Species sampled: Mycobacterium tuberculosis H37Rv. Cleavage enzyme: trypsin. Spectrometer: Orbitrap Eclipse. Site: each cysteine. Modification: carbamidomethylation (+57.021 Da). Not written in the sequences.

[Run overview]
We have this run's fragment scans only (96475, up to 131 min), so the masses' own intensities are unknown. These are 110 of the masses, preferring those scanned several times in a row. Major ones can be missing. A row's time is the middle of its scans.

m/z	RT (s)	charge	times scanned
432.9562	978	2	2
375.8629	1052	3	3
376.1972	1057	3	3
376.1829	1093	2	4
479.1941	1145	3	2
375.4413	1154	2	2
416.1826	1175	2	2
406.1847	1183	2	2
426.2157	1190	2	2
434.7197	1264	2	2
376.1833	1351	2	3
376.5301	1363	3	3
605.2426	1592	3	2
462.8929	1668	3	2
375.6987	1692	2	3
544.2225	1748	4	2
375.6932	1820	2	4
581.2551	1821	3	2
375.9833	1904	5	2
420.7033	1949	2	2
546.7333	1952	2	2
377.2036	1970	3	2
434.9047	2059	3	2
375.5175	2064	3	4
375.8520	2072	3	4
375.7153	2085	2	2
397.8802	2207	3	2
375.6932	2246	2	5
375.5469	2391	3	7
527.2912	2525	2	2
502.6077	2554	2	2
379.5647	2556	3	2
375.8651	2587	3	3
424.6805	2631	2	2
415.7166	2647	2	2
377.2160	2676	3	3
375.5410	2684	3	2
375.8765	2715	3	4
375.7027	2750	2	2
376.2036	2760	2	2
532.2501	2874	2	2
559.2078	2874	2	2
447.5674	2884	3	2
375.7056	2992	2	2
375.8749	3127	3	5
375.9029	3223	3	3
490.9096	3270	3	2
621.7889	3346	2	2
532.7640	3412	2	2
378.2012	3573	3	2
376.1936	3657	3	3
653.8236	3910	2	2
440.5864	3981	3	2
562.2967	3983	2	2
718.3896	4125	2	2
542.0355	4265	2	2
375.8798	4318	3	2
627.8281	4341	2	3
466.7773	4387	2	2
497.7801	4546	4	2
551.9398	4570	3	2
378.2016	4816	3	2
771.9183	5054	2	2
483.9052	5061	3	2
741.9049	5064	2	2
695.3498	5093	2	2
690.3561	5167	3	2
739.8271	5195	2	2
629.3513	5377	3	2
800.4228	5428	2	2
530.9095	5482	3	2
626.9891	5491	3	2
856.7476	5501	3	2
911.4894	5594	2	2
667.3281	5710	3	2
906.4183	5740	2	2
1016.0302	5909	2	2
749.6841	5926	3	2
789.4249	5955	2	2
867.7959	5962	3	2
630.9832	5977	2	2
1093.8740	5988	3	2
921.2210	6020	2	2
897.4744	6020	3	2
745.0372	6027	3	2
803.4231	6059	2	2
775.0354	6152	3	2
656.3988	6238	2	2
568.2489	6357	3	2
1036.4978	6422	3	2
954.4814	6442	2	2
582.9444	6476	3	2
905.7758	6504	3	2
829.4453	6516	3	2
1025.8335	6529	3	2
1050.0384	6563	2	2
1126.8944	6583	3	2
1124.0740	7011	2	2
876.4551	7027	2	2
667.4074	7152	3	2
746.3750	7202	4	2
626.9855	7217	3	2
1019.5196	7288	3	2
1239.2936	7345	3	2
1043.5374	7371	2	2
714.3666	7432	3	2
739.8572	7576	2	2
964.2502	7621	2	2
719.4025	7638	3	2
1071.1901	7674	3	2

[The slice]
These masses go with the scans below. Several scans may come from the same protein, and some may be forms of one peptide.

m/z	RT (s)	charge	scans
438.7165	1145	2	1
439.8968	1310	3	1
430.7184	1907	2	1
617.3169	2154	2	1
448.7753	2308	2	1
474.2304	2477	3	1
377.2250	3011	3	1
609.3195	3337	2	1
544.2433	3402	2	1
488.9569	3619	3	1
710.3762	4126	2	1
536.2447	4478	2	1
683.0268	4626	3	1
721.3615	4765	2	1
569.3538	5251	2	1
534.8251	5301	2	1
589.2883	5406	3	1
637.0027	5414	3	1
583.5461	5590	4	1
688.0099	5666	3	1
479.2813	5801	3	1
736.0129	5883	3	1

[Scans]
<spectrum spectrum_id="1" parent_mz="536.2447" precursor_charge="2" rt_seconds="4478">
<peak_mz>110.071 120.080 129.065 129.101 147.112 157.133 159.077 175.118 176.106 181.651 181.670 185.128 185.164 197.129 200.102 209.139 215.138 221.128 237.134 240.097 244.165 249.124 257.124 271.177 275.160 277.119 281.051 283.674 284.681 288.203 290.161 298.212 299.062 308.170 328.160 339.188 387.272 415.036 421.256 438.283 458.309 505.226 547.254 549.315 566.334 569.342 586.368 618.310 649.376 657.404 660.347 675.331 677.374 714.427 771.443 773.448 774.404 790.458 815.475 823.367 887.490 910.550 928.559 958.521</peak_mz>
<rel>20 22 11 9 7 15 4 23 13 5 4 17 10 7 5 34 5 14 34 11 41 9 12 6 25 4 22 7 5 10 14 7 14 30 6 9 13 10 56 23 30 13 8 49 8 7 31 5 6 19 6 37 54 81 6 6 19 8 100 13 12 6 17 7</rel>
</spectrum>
Call: FTFEMGDPK
Est. probability: 90%
Runners-up: nothing close
Source protein: Bifunctional (p)ppGpp synthase/hydrolase RelA (relA, P9WHG9)
Annotated peaks:
147.112: y1
244.165: y2
547.254: y5
823.367: y7
249.124: b2
129.101: y1-H2O
221.128: a2
120.080: Imm-F
Another precursor seems to contribute: HVALQQLTGAQAVIR, 3+, precursor 535.65. Ions: y1 175.118, b2 237.134, y2 288.203, b3 308.170, y3 387.272, b4 421.256, y4 458.309, b5 549.315, y5 586.368, y6 657.404, b6 677.374, y7 714.427, b7 790.458, y8 815.475, y9 928.559

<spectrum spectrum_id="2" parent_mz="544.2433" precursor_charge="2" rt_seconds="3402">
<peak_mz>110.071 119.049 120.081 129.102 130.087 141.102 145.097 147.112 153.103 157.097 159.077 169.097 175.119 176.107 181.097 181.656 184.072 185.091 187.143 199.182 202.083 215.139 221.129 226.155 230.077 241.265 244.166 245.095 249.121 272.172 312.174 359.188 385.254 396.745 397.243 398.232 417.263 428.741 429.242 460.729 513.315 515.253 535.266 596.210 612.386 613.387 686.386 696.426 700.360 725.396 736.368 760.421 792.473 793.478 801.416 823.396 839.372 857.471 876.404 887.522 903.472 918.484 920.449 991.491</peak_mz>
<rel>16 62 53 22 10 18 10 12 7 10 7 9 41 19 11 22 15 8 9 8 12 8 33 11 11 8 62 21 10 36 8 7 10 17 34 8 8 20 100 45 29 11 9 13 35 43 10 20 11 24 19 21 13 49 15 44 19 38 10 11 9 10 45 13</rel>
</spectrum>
Compared with scan 1, this peptide measures about 16.00 Da heavier. The peaks in common include scan 1's b2, y1 and y2. Moved by the same mass: that scan's y7 to 839.372.
Call: FTFEM[Oxidation]GDPK
Est. probability: 95%
Runners-up: nothing close
Source protein: Bifunctional (p)ppGpp synthase/hydrolase RelA (relA, P9WHG9)
Annotated peaks:
147.112: y1
244.166: y2
359.188: y3
839.372: y7
249.121: b2
129.102: y1-H2O
130.087: y1-NH3
226.155: y2-H2O
876.404: y8-CH4SO
221.129: a2
120.081: Imm-F

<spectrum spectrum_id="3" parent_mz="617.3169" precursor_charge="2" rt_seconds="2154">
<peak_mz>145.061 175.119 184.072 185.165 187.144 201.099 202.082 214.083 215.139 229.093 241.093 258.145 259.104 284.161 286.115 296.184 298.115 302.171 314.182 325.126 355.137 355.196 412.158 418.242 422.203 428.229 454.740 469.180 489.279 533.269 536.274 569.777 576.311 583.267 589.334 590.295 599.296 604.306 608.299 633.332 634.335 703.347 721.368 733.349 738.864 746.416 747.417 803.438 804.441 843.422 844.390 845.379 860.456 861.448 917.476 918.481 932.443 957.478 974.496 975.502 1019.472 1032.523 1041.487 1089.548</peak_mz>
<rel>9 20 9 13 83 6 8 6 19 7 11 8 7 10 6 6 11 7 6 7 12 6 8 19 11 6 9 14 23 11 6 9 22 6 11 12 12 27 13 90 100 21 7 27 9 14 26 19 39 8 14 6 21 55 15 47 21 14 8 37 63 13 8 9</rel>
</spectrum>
Call: LVNGESM[Oxidation]AAVAR
Est. probability: 90%
Runners-up: nothing close
Source protein: Bifunctional (p)ppGpp synthase/hydrolase RelA (relA, P9WHG9)
Annotated peaks:
175.119: y1
634.335: y6
721.368: y7
703.347: y7-H2O
957.478: y10-CH4SO
583.267: b6-NH3
1041.487: b11-H2O
185.165: a2

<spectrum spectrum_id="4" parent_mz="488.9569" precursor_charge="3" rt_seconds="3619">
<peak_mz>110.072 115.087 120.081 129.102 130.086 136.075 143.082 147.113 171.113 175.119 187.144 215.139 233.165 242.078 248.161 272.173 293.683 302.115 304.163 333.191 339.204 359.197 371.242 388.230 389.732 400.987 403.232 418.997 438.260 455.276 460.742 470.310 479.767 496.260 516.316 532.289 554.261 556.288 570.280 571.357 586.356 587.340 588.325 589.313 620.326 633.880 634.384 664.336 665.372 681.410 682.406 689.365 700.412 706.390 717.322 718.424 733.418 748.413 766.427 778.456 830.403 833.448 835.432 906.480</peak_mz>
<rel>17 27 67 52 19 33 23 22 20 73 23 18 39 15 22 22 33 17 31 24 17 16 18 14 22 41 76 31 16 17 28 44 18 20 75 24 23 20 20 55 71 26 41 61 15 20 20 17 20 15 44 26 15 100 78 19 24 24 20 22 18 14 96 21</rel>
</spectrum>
Call: TPQRPVSLPLQTK
Est. probability: 99%
Runners-up: nothing close
Source protein: Uncharacterized protein (Rv0193c, O07437)
Annotated peaks:
147.113: y1
248.161: y2
586.356: y5
293.683: y5++
633.880: y11++
682.406: y12++
455.276: y12+++
766.427: b7
129.102: y1-H2O
130.086: y1-NH3
359.197: y3-NH3
748.413: b7-H2O
171.113: a2
634.384: y11++ isotope

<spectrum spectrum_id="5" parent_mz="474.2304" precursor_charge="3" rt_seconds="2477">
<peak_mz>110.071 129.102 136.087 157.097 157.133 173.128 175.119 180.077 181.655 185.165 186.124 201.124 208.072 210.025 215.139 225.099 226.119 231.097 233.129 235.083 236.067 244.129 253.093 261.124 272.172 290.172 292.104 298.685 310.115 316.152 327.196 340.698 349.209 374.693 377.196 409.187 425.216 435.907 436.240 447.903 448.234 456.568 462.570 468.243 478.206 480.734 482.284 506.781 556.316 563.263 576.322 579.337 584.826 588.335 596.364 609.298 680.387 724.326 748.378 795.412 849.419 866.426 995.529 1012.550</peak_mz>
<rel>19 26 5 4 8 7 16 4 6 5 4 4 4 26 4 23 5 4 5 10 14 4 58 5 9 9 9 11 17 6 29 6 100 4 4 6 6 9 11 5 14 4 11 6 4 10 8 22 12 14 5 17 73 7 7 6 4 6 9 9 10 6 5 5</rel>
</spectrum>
Call: EEALETGKDAMAR
Est. probability: 90%
Runners-up: nothing close
Source protein: Bifunctional (p)ppGpp synthase/hydrolase RelA (relA, P9WHG9)
Annotated peaks:
175.119: y1
377.196: y3
448.234: y4
563.263: y5
748.378: y7
374.693: y7++
849.419: y8
425.216: y8++
480.734: y9-H2O++
231.097: a2

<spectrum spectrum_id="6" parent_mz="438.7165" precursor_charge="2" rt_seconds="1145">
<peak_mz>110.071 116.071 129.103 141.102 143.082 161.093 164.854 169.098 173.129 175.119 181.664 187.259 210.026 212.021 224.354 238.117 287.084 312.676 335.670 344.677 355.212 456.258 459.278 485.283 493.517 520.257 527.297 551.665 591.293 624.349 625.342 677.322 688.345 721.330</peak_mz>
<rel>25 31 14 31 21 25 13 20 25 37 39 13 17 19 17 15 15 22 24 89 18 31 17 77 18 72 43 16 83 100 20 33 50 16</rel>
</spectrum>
Call: STPATM[Oxidation]PR
Est. probability: 98%
Runners-up: nothing close
Source protein: Bifunctional (p)ppGpp synthase/hydrolase RelA (relA, P9WHG9)
Annotated peaks:
175.119: y1
520.257: y4
591.293: y5
688.345: y6
344.677: y6++
355.212: y3-CH4SO
456.258: y4-CH4SO
527.297: y5-CH4SO
624.349: y6-CH4SO
312.676: y6-CH4SO++
335.670: y6-H2O++
161.093: a2

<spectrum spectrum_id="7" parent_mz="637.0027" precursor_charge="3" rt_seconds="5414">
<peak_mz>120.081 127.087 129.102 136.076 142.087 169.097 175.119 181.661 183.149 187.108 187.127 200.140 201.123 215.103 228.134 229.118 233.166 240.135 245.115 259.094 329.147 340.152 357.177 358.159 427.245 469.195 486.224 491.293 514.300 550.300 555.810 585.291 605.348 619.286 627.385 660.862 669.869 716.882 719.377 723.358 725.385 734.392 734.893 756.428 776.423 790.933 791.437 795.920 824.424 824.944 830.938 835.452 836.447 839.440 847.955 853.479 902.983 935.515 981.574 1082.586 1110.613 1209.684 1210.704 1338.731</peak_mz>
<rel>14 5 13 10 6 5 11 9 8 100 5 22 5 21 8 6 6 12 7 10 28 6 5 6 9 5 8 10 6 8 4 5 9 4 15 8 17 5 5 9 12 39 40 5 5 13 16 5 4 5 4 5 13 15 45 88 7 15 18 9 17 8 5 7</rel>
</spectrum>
Call: DVNIEEVEKPELRLPE
Est. probability: 99%
Runners-up: nothing close
Source protein: Uncharacterized protein Rv2901c (Rv2901c, P9WL27)
Annotated peaks:
245.115: y2
514.300: y4
627.385: y5
756.428: y6
853.479: y7
427.245: y7++
981.574: y8
491.293: y8++
1110.613: y9
555.810: y9++
1209.684: y10
605.348: y10++
1338.731: y11
669.869: y11++
734.392: y12++
790.933: y13++
847.955: y14++
215.103: b2
329.147: b3
836.447: y7-NH3
660.862: y11-H2O++
725.385: y12-H2O++
839.440: y14-NH3++
187.108: a2
200.140: internal NI-CO
201.123: internal EV-CO
228.134: internal NI
229.118: internal EV
259.094: internal EE
340.152: internal EEV-H2O
357.177: internal NIE
358.159: internal EEV
486.224: internal NIEE
734.893: y12++ isotope
791.437: y13++ isotope

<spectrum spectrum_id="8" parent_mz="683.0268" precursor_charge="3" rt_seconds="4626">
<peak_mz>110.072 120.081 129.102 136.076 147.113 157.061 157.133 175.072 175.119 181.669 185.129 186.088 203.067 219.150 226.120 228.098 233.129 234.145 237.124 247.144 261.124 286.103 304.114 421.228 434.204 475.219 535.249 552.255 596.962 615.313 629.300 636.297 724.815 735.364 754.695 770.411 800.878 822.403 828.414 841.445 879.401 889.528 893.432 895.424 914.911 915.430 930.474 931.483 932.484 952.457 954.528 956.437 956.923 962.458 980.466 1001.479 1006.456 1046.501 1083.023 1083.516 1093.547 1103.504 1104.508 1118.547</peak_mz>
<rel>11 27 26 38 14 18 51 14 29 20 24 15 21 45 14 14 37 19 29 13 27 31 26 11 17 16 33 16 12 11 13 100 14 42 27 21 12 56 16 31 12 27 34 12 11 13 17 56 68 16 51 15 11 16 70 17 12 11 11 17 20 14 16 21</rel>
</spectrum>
Call: ALADEKVNILSASVTTSGDR
Est. probability: 99%
Runners-up: nothing close
Source protein: Bifunctional (p)ppGpp synthase/hydrolase RelA (relA, P9WHG9)
Annotated peaks:
175.119: y1
434.204: y4
535.249: y5
636.297: y6
735.364: y7
822.403: y8
893.432: y9
980.466: y10
1093.547: y11
185.129: b2
841.445: b8
421.228: b8++
954.528: b9
962.458: y10-H2O
157.133: a2

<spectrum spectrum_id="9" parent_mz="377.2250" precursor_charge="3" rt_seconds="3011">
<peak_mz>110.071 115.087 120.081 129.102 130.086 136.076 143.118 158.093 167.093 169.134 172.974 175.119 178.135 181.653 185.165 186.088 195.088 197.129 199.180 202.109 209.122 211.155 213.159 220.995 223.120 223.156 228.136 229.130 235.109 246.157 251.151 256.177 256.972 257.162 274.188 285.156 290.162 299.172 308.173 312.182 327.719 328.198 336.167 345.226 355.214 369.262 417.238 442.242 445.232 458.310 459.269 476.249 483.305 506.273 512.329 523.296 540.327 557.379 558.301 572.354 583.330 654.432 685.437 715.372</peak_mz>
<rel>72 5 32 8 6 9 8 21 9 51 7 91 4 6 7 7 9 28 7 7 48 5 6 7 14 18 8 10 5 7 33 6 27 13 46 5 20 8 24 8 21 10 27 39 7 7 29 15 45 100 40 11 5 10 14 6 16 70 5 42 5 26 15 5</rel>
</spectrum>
Call: HLGHLLNAVR
Est. probability: 99%
Runners-up: nothing close
Source protein: Bifunctional (p)ppGpp synthase/hydrolase RelA (relA, P9WHG9)
Annotated peaks:
175.119: y1
274.188: y2
345.226: y3
459.269: y4
572.354: y5
685.437: y6
251.151: b2
308.173: b3
445.232: b4
223.120: b4++
158.093: y1-NH3
257.162: y2-NH3
328.198: y3-NH3
442.242: y4-NH3
290.162: b3-H2O
223.156: a2
417.238: a4
167.093: internal GH-CO
186.088: internal NA
195.088: internal GH
228.136: internal LN
285.156: internal NAV
299.172: internal LNA
110.071: Imm-H
Another precursor seems to contribute: RVLNGLSDVR, 3+, precursor 376.89. Ions: b2 256.177, b3 369.262, y4 476.249, b4 483.305, b5 540.327

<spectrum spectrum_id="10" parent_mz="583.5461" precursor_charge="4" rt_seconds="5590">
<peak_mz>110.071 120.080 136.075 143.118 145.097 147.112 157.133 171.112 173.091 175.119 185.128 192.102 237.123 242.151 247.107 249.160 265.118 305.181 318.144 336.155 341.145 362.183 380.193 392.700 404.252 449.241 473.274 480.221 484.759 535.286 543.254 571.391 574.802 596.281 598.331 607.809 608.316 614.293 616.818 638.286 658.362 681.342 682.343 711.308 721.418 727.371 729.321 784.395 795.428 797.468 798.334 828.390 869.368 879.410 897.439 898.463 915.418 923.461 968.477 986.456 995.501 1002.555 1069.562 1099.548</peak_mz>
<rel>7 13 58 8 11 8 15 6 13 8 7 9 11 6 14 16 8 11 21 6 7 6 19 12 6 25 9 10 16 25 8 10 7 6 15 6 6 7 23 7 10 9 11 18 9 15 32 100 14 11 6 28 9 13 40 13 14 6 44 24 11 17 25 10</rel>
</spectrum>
Call: ELHYADVSALYTAIGEGHVSAK
Est. probability: 99%
Runners-up: nothing close
Source protein: Bifunctional (p)ppGpp synthase/hydrolase RelA (relA, P9WHG9)
Annotated peaks:
147.112: y1
305.181: y3
404.252: y4
598.331: y6
727.371: y7
784.395: y8
392.700: y8++
449.241: y9++
484.759: y10++
1069.562: y11
535.286: y11++
616.818: y12++
380.193: b3
543.254: b4
614.293: b5
729.321: b6
828.390: b7
915.418: b8
986.456: b9
1099.548: b10
607.809: y12-H2O++
362.183: b3-H2O
596.281: b5-H2O
711.308: b6-H2O
143.118: internal IG-CO
145.097: internal TA-CO
157.133: internal AL-CO
171.112: internal IG
173.091: internal TA
185.128: internal AL
237.123: internal YT-CO
242.151: internal AIG
247.107: internal YT-H2O
265.118: internal YT
318.144: internal YTA-H2O
336.155: internal YTA
110.071: Imm-H
136.075: Imm-Y
608.316: y12-H2O++ isotope

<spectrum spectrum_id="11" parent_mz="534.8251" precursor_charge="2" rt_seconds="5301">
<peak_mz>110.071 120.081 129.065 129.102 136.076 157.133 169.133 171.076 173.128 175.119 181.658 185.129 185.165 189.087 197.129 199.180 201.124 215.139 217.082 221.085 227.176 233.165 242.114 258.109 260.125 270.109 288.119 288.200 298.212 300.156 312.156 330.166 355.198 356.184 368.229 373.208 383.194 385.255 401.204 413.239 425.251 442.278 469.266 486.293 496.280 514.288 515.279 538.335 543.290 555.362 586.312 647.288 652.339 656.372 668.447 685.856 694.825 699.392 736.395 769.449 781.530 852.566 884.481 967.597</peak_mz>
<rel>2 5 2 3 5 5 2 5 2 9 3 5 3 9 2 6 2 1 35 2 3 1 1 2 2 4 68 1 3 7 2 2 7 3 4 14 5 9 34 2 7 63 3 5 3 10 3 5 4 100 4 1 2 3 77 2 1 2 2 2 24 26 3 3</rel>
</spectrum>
Call: TDALIIGPLR
Est. probability: 99%
Runners-up: nothing close
Source protein: Epoxide hydrolase EphG (ephG, O33283)
Annotated peaks:
175.119: y1
288.200: y2
385.255: y3
442.278: y4
555.362: y5
668.447: y6
781.530: y7
852.566: y8
967.597: y9
217.082: b2
288.119: b3
401.204: b4
514.288: b5
368.229: y3-NH3
425.251: y4-NH3
538.335: y5-NH3
270.109: b3-H2O
383.194: b4-H2O
496.280: b5-H2O
189.087: a2
260.125: a3
373.208: a4
486.293: a5
157.133: internal AL-CO
185.129: internal AL
199.180: internal LI-CO
227.176: internal LI
298.212: internal ALI
300.156: internal DAL
413.239: internal DALI

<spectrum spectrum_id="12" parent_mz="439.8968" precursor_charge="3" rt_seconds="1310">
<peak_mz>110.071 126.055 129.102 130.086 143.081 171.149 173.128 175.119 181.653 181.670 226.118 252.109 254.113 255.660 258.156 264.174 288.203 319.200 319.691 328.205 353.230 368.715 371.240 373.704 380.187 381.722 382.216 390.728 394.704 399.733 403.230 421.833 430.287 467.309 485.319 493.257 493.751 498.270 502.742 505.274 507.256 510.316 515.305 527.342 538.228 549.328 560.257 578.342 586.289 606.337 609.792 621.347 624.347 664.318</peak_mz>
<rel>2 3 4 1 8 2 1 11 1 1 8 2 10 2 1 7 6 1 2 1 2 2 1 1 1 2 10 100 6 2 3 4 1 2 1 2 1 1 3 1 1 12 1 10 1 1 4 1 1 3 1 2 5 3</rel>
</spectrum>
Call: ERREEALETGK
Est. probability: 60%
Runners-up: nothing close
Source protein: Bifunctional (p)ppGpp synthase/hydrolase RelA (relA, P9WHG9), if the peptide is right
Annotated peaks:
507.256: b8++
586.289: b10++
129.102: y1-H2O
130.086: y1-NH3
258.156: a2

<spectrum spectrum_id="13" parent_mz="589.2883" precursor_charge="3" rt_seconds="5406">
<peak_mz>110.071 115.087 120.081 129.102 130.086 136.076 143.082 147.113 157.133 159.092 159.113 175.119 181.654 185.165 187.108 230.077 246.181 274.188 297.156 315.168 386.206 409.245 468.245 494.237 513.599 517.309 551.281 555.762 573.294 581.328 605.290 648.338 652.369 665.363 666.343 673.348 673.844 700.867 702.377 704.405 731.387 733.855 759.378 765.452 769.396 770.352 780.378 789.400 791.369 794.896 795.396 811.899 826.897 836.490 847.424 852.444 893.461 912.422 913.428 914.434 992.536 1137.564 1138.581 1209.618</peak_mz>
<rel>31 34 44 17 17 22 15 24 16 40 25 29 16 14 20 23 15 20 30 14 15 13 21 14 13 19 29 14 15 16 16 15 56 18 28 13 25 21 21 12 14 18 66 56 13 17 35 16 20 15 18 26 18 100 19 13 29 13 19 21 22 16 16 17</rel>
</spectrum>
Call: LADAWVWDM[Oxidation]YRPAR
Est. probability: 90%
Runners-up: nothing close
Source protein: Uncharacterized protein Rv2901c (Rv2901c, P9WL27)
Annotated peaks:
175.119: y1
555.762: y8++
733.855: y11++
791.369: y12++
157.133: a2
136.076: Imm-Y
159.092: Imm-W
Another precursor seems to contribute: GDGLALALSYAK, 2+, precursor 589.82. Ions: y1 147.113, b3 230.077, y4 468.245, y5 581.328, y6 652.369, y7 765.452, y8 836.490

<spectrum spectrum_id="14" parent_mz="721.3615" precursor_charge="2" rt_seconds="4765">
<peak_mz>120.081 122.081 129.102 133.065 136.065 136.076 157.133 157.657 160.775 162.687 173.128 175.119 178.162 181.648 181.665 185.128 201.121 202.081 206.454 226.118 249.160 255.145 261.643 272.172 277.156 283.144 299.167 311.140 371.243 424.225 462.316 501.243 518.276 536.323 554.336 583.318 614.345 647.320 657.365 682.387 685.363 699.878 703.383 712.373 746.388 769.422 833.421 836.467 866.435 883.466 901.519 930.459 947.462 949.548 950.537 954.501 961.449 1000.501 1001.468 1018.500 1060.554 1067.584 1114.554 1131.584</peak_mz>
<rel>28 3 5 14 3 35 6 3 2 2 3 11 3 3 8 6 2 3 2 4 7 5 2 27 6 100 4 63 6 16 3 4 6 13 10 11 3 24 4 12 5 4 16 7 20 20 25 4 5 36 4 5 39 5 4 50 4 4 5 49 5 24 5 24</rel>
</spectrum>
Call: FYLANSVEM[Oxidation]VPR
Est. probability: 99%
Runners-up: nothing close
Source protein: Uncharacterized protein Rv2901c (Rv2901c, P9WL27)
Annotated peaks:
175.119: y1
272.172: y2
371.243: y3
518.276: y4
647.320: y5
746.388: y6
833.421: y7
947.462: y8
1018.500: y9
1131.584: y10
311.140: b2
424.225: b3
255.145: y2-NH3
583.318: y5-CH4SO
682.387: y6-CH4SO
769.422: y7-CH4SO
883.466: y8-CH4SO
954.501: y9-CH4SO
1001.468: y9-NH3
1067.584: y10-CH4SO
1114.554: y10-NH3
283.144: a2
157.133: internal LA-CO
185.128: internal LA
202.081: internal NS
249.160: internal YL-CO
277.156: internal YL
120.081: Imm-F
136.076: Imm-Y

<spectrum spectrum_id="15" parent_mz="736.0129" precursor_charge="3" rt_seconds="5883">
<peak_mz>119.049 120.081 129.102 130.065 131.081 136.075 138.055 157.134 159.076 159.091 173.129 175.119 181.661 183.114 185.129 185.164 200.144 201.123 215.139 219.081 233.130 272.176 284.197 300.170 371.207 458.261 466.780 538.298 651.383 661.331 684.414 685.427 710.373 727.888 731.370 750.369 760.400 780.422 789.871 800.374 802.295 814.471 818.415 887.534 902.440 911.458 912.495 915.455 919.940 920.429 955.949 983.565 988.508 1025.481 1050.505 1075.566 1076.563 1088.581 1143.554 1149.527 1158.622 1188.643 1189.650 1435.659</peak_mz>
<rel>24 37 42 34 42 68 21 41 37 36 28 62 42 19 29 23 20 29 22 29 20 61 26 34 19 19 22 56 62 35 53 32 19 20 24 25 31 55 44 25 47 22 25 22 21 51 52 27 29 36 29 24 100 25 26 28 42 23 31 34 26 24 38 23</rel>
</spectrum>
Call: SAEDLEKYETEMELSLYR
Est. probability: 90%
Runners-up: nothing close
Source protein: Uncharacterized protein Rv2901c (Rv2901c, P9WL27)
Annotated peaks:
175.119: y1
538.298: y4
651.383: y5
780.422: y6
911.458: y7
902.440: y14++
159.076: b2
131.081: a2
136.075: Imm-Y

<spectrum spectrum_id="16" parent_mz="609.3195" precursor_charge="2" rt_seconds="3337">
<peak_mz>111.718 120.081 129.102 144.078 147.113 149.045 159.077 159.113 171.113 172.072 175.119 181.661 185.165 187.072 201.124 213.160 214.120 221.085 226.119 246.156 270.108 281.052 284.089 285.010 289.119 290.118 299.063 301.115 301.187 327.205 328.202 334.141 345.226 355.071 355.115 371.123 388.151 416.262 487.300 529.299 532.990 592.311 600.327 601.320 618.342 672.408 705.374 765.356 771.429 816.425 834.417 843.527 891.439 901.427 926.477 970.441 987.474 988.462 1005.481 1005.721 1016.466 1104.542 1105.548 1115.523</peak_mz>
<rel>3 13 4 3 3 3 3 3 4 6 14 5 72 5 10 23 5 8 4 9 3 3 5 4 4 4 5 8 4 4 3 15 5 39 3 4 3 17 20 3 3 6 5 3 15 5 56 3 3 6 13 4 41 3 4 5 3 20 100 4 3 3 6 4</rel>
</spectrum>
Relative to scan 3, this peptide measures about 15.99 Da lighter. Recurring here: scan 3's y1. Shifted by that mass: scan 3's y6 to 618.342, y7 to 705.374.
Call: LVNGESMAAVAR
Est. probability: 99%
Runners-up: nothing close
Source protein: Bifunctional (p)ppGpp synthase/hydrolase RelA (relA, P9WHG9)
Annotated peaks:
175.119: y1
246.156: y2
345.226: y3
416.262: y4
487.300: y5
618.342: y6
705.374: y7
834.417: y8
891.439: y9
1005.481: y10
1104.542: y11
213.160: b2
327.205: b3
328.202: y3-NH3
601.320: y6-NH3
987.474: y10-H2O
988.462: y10-NH3
185.165: a2
144.078: internal NG-CO
159.077: internal GE-CO
171.113: internal AV
172.072: internal NG
187.072: internal GE
214.120: internal VN
290.118: internal SMA
301.115: internal NGE

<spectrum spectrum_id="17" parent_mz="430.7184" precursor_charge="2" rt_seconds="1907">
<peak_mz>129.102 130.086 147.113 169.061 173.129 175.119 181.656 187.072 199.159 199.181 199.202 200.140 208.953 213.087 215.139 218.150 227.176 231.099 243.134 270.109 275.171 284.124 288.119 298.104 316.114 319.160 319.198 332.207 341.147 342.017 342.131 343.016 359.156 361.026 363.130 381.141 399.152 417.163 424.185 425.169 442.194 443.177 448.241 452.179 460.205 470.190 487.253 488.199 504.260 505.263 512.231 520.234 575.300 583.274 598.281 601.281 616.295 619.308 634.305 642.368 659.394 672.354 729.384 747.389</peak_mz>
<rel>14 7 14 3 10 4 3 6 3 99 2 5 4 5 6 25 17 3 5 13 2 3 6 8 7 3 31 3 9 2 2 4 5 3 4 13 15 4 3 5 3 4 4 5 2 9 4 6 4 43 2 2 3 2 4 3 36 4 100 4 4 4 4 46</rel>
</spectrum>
Against scan 6, this peptide measures about 16.00 Da lighter. Recurring here: scan 6's y1. Shifted by that mass: scan 6's y4 to 504.260, y5 to 575.300, y6 to 672.354.
Call: STPATMPR
Est. probability: 90%
Runners-up: nothing close
Source protein: Bifunctional (p)ppGpp synthase/hydrolase RelA (relA, P9WHG9)
Annotated peaks:
175.119: y1
504.260: y4
575.300: y5
672.354: y6
Another precursor seems to contribute: LLEGETAK, 2+, precursor 430.74. Ions: y1 147.113, y2 218.150, b2 227.176, y3 319.198, y4 448.241, y5 505.263, y6 634.305, y7 747.389

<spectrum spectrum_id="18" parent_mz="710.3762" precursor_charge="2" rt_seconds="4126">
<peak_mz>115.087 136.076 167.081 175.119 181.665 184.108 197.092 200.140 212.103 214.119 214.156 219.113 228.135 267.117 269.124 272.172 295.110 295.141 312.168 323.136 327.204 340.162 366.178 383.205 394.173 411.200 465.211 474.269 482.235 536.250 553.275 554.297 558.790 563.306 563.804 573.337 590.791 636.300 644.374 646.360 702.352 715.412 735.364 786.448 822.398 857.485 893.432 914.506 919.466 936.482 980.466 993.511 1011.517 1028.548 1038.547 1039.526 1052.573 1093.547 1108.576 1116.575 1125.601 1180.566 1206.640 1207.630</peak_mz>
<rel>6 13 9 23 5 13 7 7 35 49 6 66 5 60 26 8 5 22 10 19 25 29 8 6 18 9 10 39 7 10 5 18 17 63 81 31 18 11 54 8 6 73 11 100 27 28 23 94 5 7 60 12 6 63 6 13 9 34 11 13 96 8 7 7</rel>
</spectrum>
Against scan 8, this peptide measures about 627.32 Da lighter. Recurring here: that scan's y1, y6, y7, y8, y9, y10 and y11. Shifted by that mass: scan 8's b8 to 214.119 (b2 here), b9 to 327.204 (b3 here).
Call: VNILSASVTTSGDR
Est. probability: 99%
Runners-up: nothing close
Source protein: Bifunctional (p)ppGpp synthase/hydrolase RelA (relA, P9WHG9)
Annotated peaks:
175.119: y1
636.300: y6
735.364: y7
822.398: y8
893.432: y9
980.466: y10
1093.547: y11
1206.640: y12
214.119: b2
327.204: b3
197.092: b2-NH3
Another precursor seems to contribute: YMPNGAAAAVGLER, 2+, precursor 710.36. Ions: b2 295.110, y4 474.269, y5 573.337, y6 644.374, y7 715.412, y8 786.448, y9 857.485, y10 914.506, y11 1028.548, y12 1125.601

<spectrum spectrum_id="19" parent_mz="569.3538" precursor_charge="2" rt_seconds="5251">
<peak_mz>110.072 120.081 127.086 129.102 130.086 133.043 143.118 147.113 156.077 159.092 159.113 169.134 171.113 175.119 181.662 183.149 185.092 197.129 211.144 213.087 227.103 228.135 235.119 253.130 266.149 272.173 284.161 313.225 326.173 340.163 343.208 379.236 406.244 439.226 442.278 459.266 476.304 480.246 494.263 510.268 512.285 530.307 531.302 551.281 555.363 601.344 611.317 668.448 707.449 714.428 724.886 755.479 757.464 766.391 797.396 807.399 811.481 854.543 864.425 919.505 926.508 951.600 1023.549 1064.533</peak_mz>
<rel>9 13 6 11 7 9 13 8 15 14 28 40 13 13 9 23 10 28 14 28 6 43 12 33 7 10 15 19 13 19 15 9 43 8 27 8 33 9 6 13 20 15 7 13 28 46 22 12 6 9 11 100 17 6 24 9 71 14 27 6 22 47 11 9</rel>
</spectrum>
Call: SVPVSLLVAPR
Est. probability: 99%
Runners-up: nothing close
Source protein: Deacetylase (Rv0784, P71837)
Annotated peaks:
175.119: y1
272.173: y2
343.208: y3
442.278: y4
555.363: y5
668.448: y6
755.479: y7
854.543: y8
951.600: y9
476.304: y9++
284.161: b3
266.149: b3-H2O
159.113: a2
Another precursor seems to contribute: IPDPIAALGNR, 2+, precursor 568.83. Ions: b2 211.144, b3 326.173, y4 459.266, y5 530.307, y6 601.344, y7 714.428, y8 811.481, y9 926.508

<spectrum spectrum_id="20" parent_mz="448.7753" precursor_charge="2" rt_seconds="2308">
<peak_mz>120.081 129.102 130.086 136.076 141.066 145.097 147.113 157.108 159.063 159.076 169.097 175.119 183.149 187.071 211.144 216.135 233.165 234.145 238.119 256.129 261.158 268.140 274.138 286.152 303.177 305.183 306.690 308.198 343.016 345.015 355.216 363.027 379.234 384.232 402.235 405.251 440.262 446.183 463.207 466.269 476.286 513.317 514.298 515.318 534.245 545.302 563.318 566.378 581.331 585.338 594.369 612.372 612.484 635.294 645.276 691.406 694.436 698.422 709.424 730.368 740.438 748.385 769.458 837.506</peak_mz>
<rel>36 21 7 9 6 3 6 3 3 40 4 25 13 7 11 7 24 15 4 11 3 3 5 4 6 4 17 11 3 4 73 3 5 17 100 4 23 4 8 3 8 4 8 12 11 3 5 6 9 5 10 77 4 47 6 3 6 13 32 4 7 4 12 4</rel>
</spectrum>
Call: RGGLPLQR
Est. probability: 90%
Runners-up: nothing close
Source protein: Bifunctional (p)ppGpp synthase/hydrolase RelA (relA, P9WHG9)
Annotated peaks:
175.119: y1
303.177: y2
513.317: y4
740.438: y7
384.232: b4
594.369: b6
157.108: y1-H2O
286.152: y2-NH3
566.378: a6
440.262: precursor-NH3++
Another precursor seems to contribute: DAPPLPASK, 2+, precursor 448.25. Ions: y1 147.113, b2 187.071, y2 234.145, y3 305.183, y4 402.235, y5 515.318, y6 612.372, y7 709.424

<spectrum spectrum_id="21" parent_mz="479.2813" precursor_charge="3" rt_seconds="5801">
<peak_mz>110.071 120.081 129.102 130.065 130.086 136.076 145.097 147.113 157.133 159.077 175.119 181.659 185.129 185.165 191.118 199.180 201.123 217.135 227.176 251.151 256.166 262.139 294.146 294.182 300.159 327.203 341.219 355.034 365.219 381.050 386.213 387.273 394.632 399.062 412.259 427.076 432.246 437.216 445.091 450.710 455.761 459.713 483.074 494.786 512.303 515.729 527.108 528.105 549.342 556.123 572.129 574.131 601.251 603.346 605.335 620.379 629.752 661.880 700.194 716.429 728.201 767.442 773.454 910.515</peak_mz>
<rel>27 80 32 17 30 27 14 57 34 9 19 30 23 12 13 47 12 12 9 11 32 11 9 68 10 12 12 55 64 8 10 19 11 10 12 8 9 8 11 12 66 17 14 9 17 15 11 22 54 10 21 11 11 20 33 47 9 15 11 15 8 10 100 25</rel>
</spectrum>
Call: LLADLHGITDLVR
Est. probability: 99%
Runners-up: nothing close
Source protein: Deacetylase (Rv0784, P71837)
Annotated peaks:
175.119: y1
387.273: y3
603.346: y5
716.429: y6
773.454: y7
910.515: y8
455.761: y8++
512.303: y9++
605.335: y11++
661.880: y12++
227.176: b2
199.180: a2
300.159: internal LAD
437.216: internal ADLH
110.071: Imm-H

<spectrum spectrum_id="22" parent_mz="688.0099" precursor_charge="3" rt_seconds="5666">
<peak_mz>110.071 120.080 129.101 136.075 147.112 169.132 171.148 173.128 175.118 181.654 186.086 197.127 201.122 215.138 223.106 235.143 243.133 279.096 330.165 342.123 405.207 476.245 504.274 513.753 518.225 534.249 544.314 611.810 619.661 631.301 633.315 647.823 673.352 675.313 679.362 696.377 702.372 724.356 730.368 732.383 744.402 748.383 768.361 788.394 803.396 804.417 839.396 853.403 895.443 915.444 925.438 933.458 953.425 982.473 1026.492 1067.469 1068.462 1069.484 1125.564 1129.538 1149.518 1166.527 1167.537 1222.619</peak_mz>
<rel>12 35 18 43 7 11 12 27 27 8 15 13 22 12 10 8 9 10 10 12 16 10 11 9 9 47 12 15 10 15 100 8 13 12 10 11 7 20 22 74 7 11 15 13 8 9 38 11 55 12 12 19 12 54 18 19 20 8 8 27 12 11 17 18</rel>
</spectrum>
Call: EYKDIVGQFSYVVETER
Est. probability: 99%
Runners-up: nothing close
Source protein: Uncharacterized protein Rv2901c (Rv2901c, P9WL27)
Annotated peaks:
175.118: y1
405.207: y3
534.249: y4
633.315: y5
732.383: y6
895.443: y7
982.473: y8
1129.538: y9
748.383: b6
933.458: b8
518.225: b4-H2O
631.301: b5-H2O
730.368: b6-H2O
915.444: b8-H2O
186.086: internal GQ
330.165: internal VET
120.080: Imm-F
136.075: Imm-Y

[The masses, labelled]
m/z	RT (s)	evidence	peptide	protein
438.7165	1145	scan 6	STPATM[Oxidation]PR	relA
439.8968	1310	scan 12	ERREEALETGK (uncertain)	relA, if the peptide is right
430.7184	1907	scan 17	STPATMPR	relA
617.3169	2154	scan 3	LVNGESM[Oxidation]AAVAR	relA
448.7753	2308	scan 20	RGGLPLQR	relA
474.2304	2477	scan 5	EEALETGKDAMAR	relA
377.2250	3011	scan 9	HLGHLLNAVR	relA
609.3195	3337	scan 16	LVNGESMAAVAR	relA
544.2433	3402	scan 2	FTFEM[Oxidation]GDPK	relA
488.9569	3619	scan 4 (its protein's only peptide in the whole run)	TPQRPVSLPLQTK	Uncharacterized protein (O07437) (rests on one peptide)
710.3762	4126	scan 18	VNILSASVTTSGDR	relA
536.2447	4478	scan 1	FTFEMGDPK	relA
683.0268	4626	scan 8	ALADEKVNILSASVTTSGDR	relA
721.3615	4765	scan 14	FYLANSVEM[Oxidation]VPR	Rv2901c
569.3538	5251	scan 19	SVPVSLLVAPR	Deacetylase (P71837)
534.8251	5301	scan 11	TDALIIGPLR	ephG
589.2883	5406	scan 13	LADAWVWDM[Oxidation]YRPAR	Rv2901c
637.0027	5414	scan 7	DVNIEEVEKPELRLPE	Rv2901c
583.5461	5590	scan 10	ELHYADVSALYTAIGEGHVSAK	relA
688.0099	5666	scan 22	EYKDIVGQFSYVVETER	Rv2901c
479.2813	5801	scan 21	LLADLHGITDLVR	Deacetylase (P71837)
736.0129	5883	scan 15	SAEDLEKYETEMELSLYR	Rv2901c

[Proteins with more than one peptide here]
- Scans 1, 2, 3, 5, 6, 8, 9, 10, 16, 17, 18 and 20: 9 peptides of Bifunctional (p)ppGpp synthase/hydrolase RelA (relA, P9WHG9). These scans cover residues 494-506, 510-551, 575-582, 680-699 and 705-723 of its 738 residues. Scan 12 may belong here too.
- Scans 7, 13, 14, 15 and 22: 5 peptides of Uncharacterized protein Rv2901c (Rv2901c, P9WL27). These scans cover residues 2-36, 38-49, 61-74 and 86-101 of its 101 residues.
- Scans 19 and 21: 2 peptides of Deacetylase (Rv0784, P71837). These scans cover residues 25-35 and 130-142 of its 228 residues.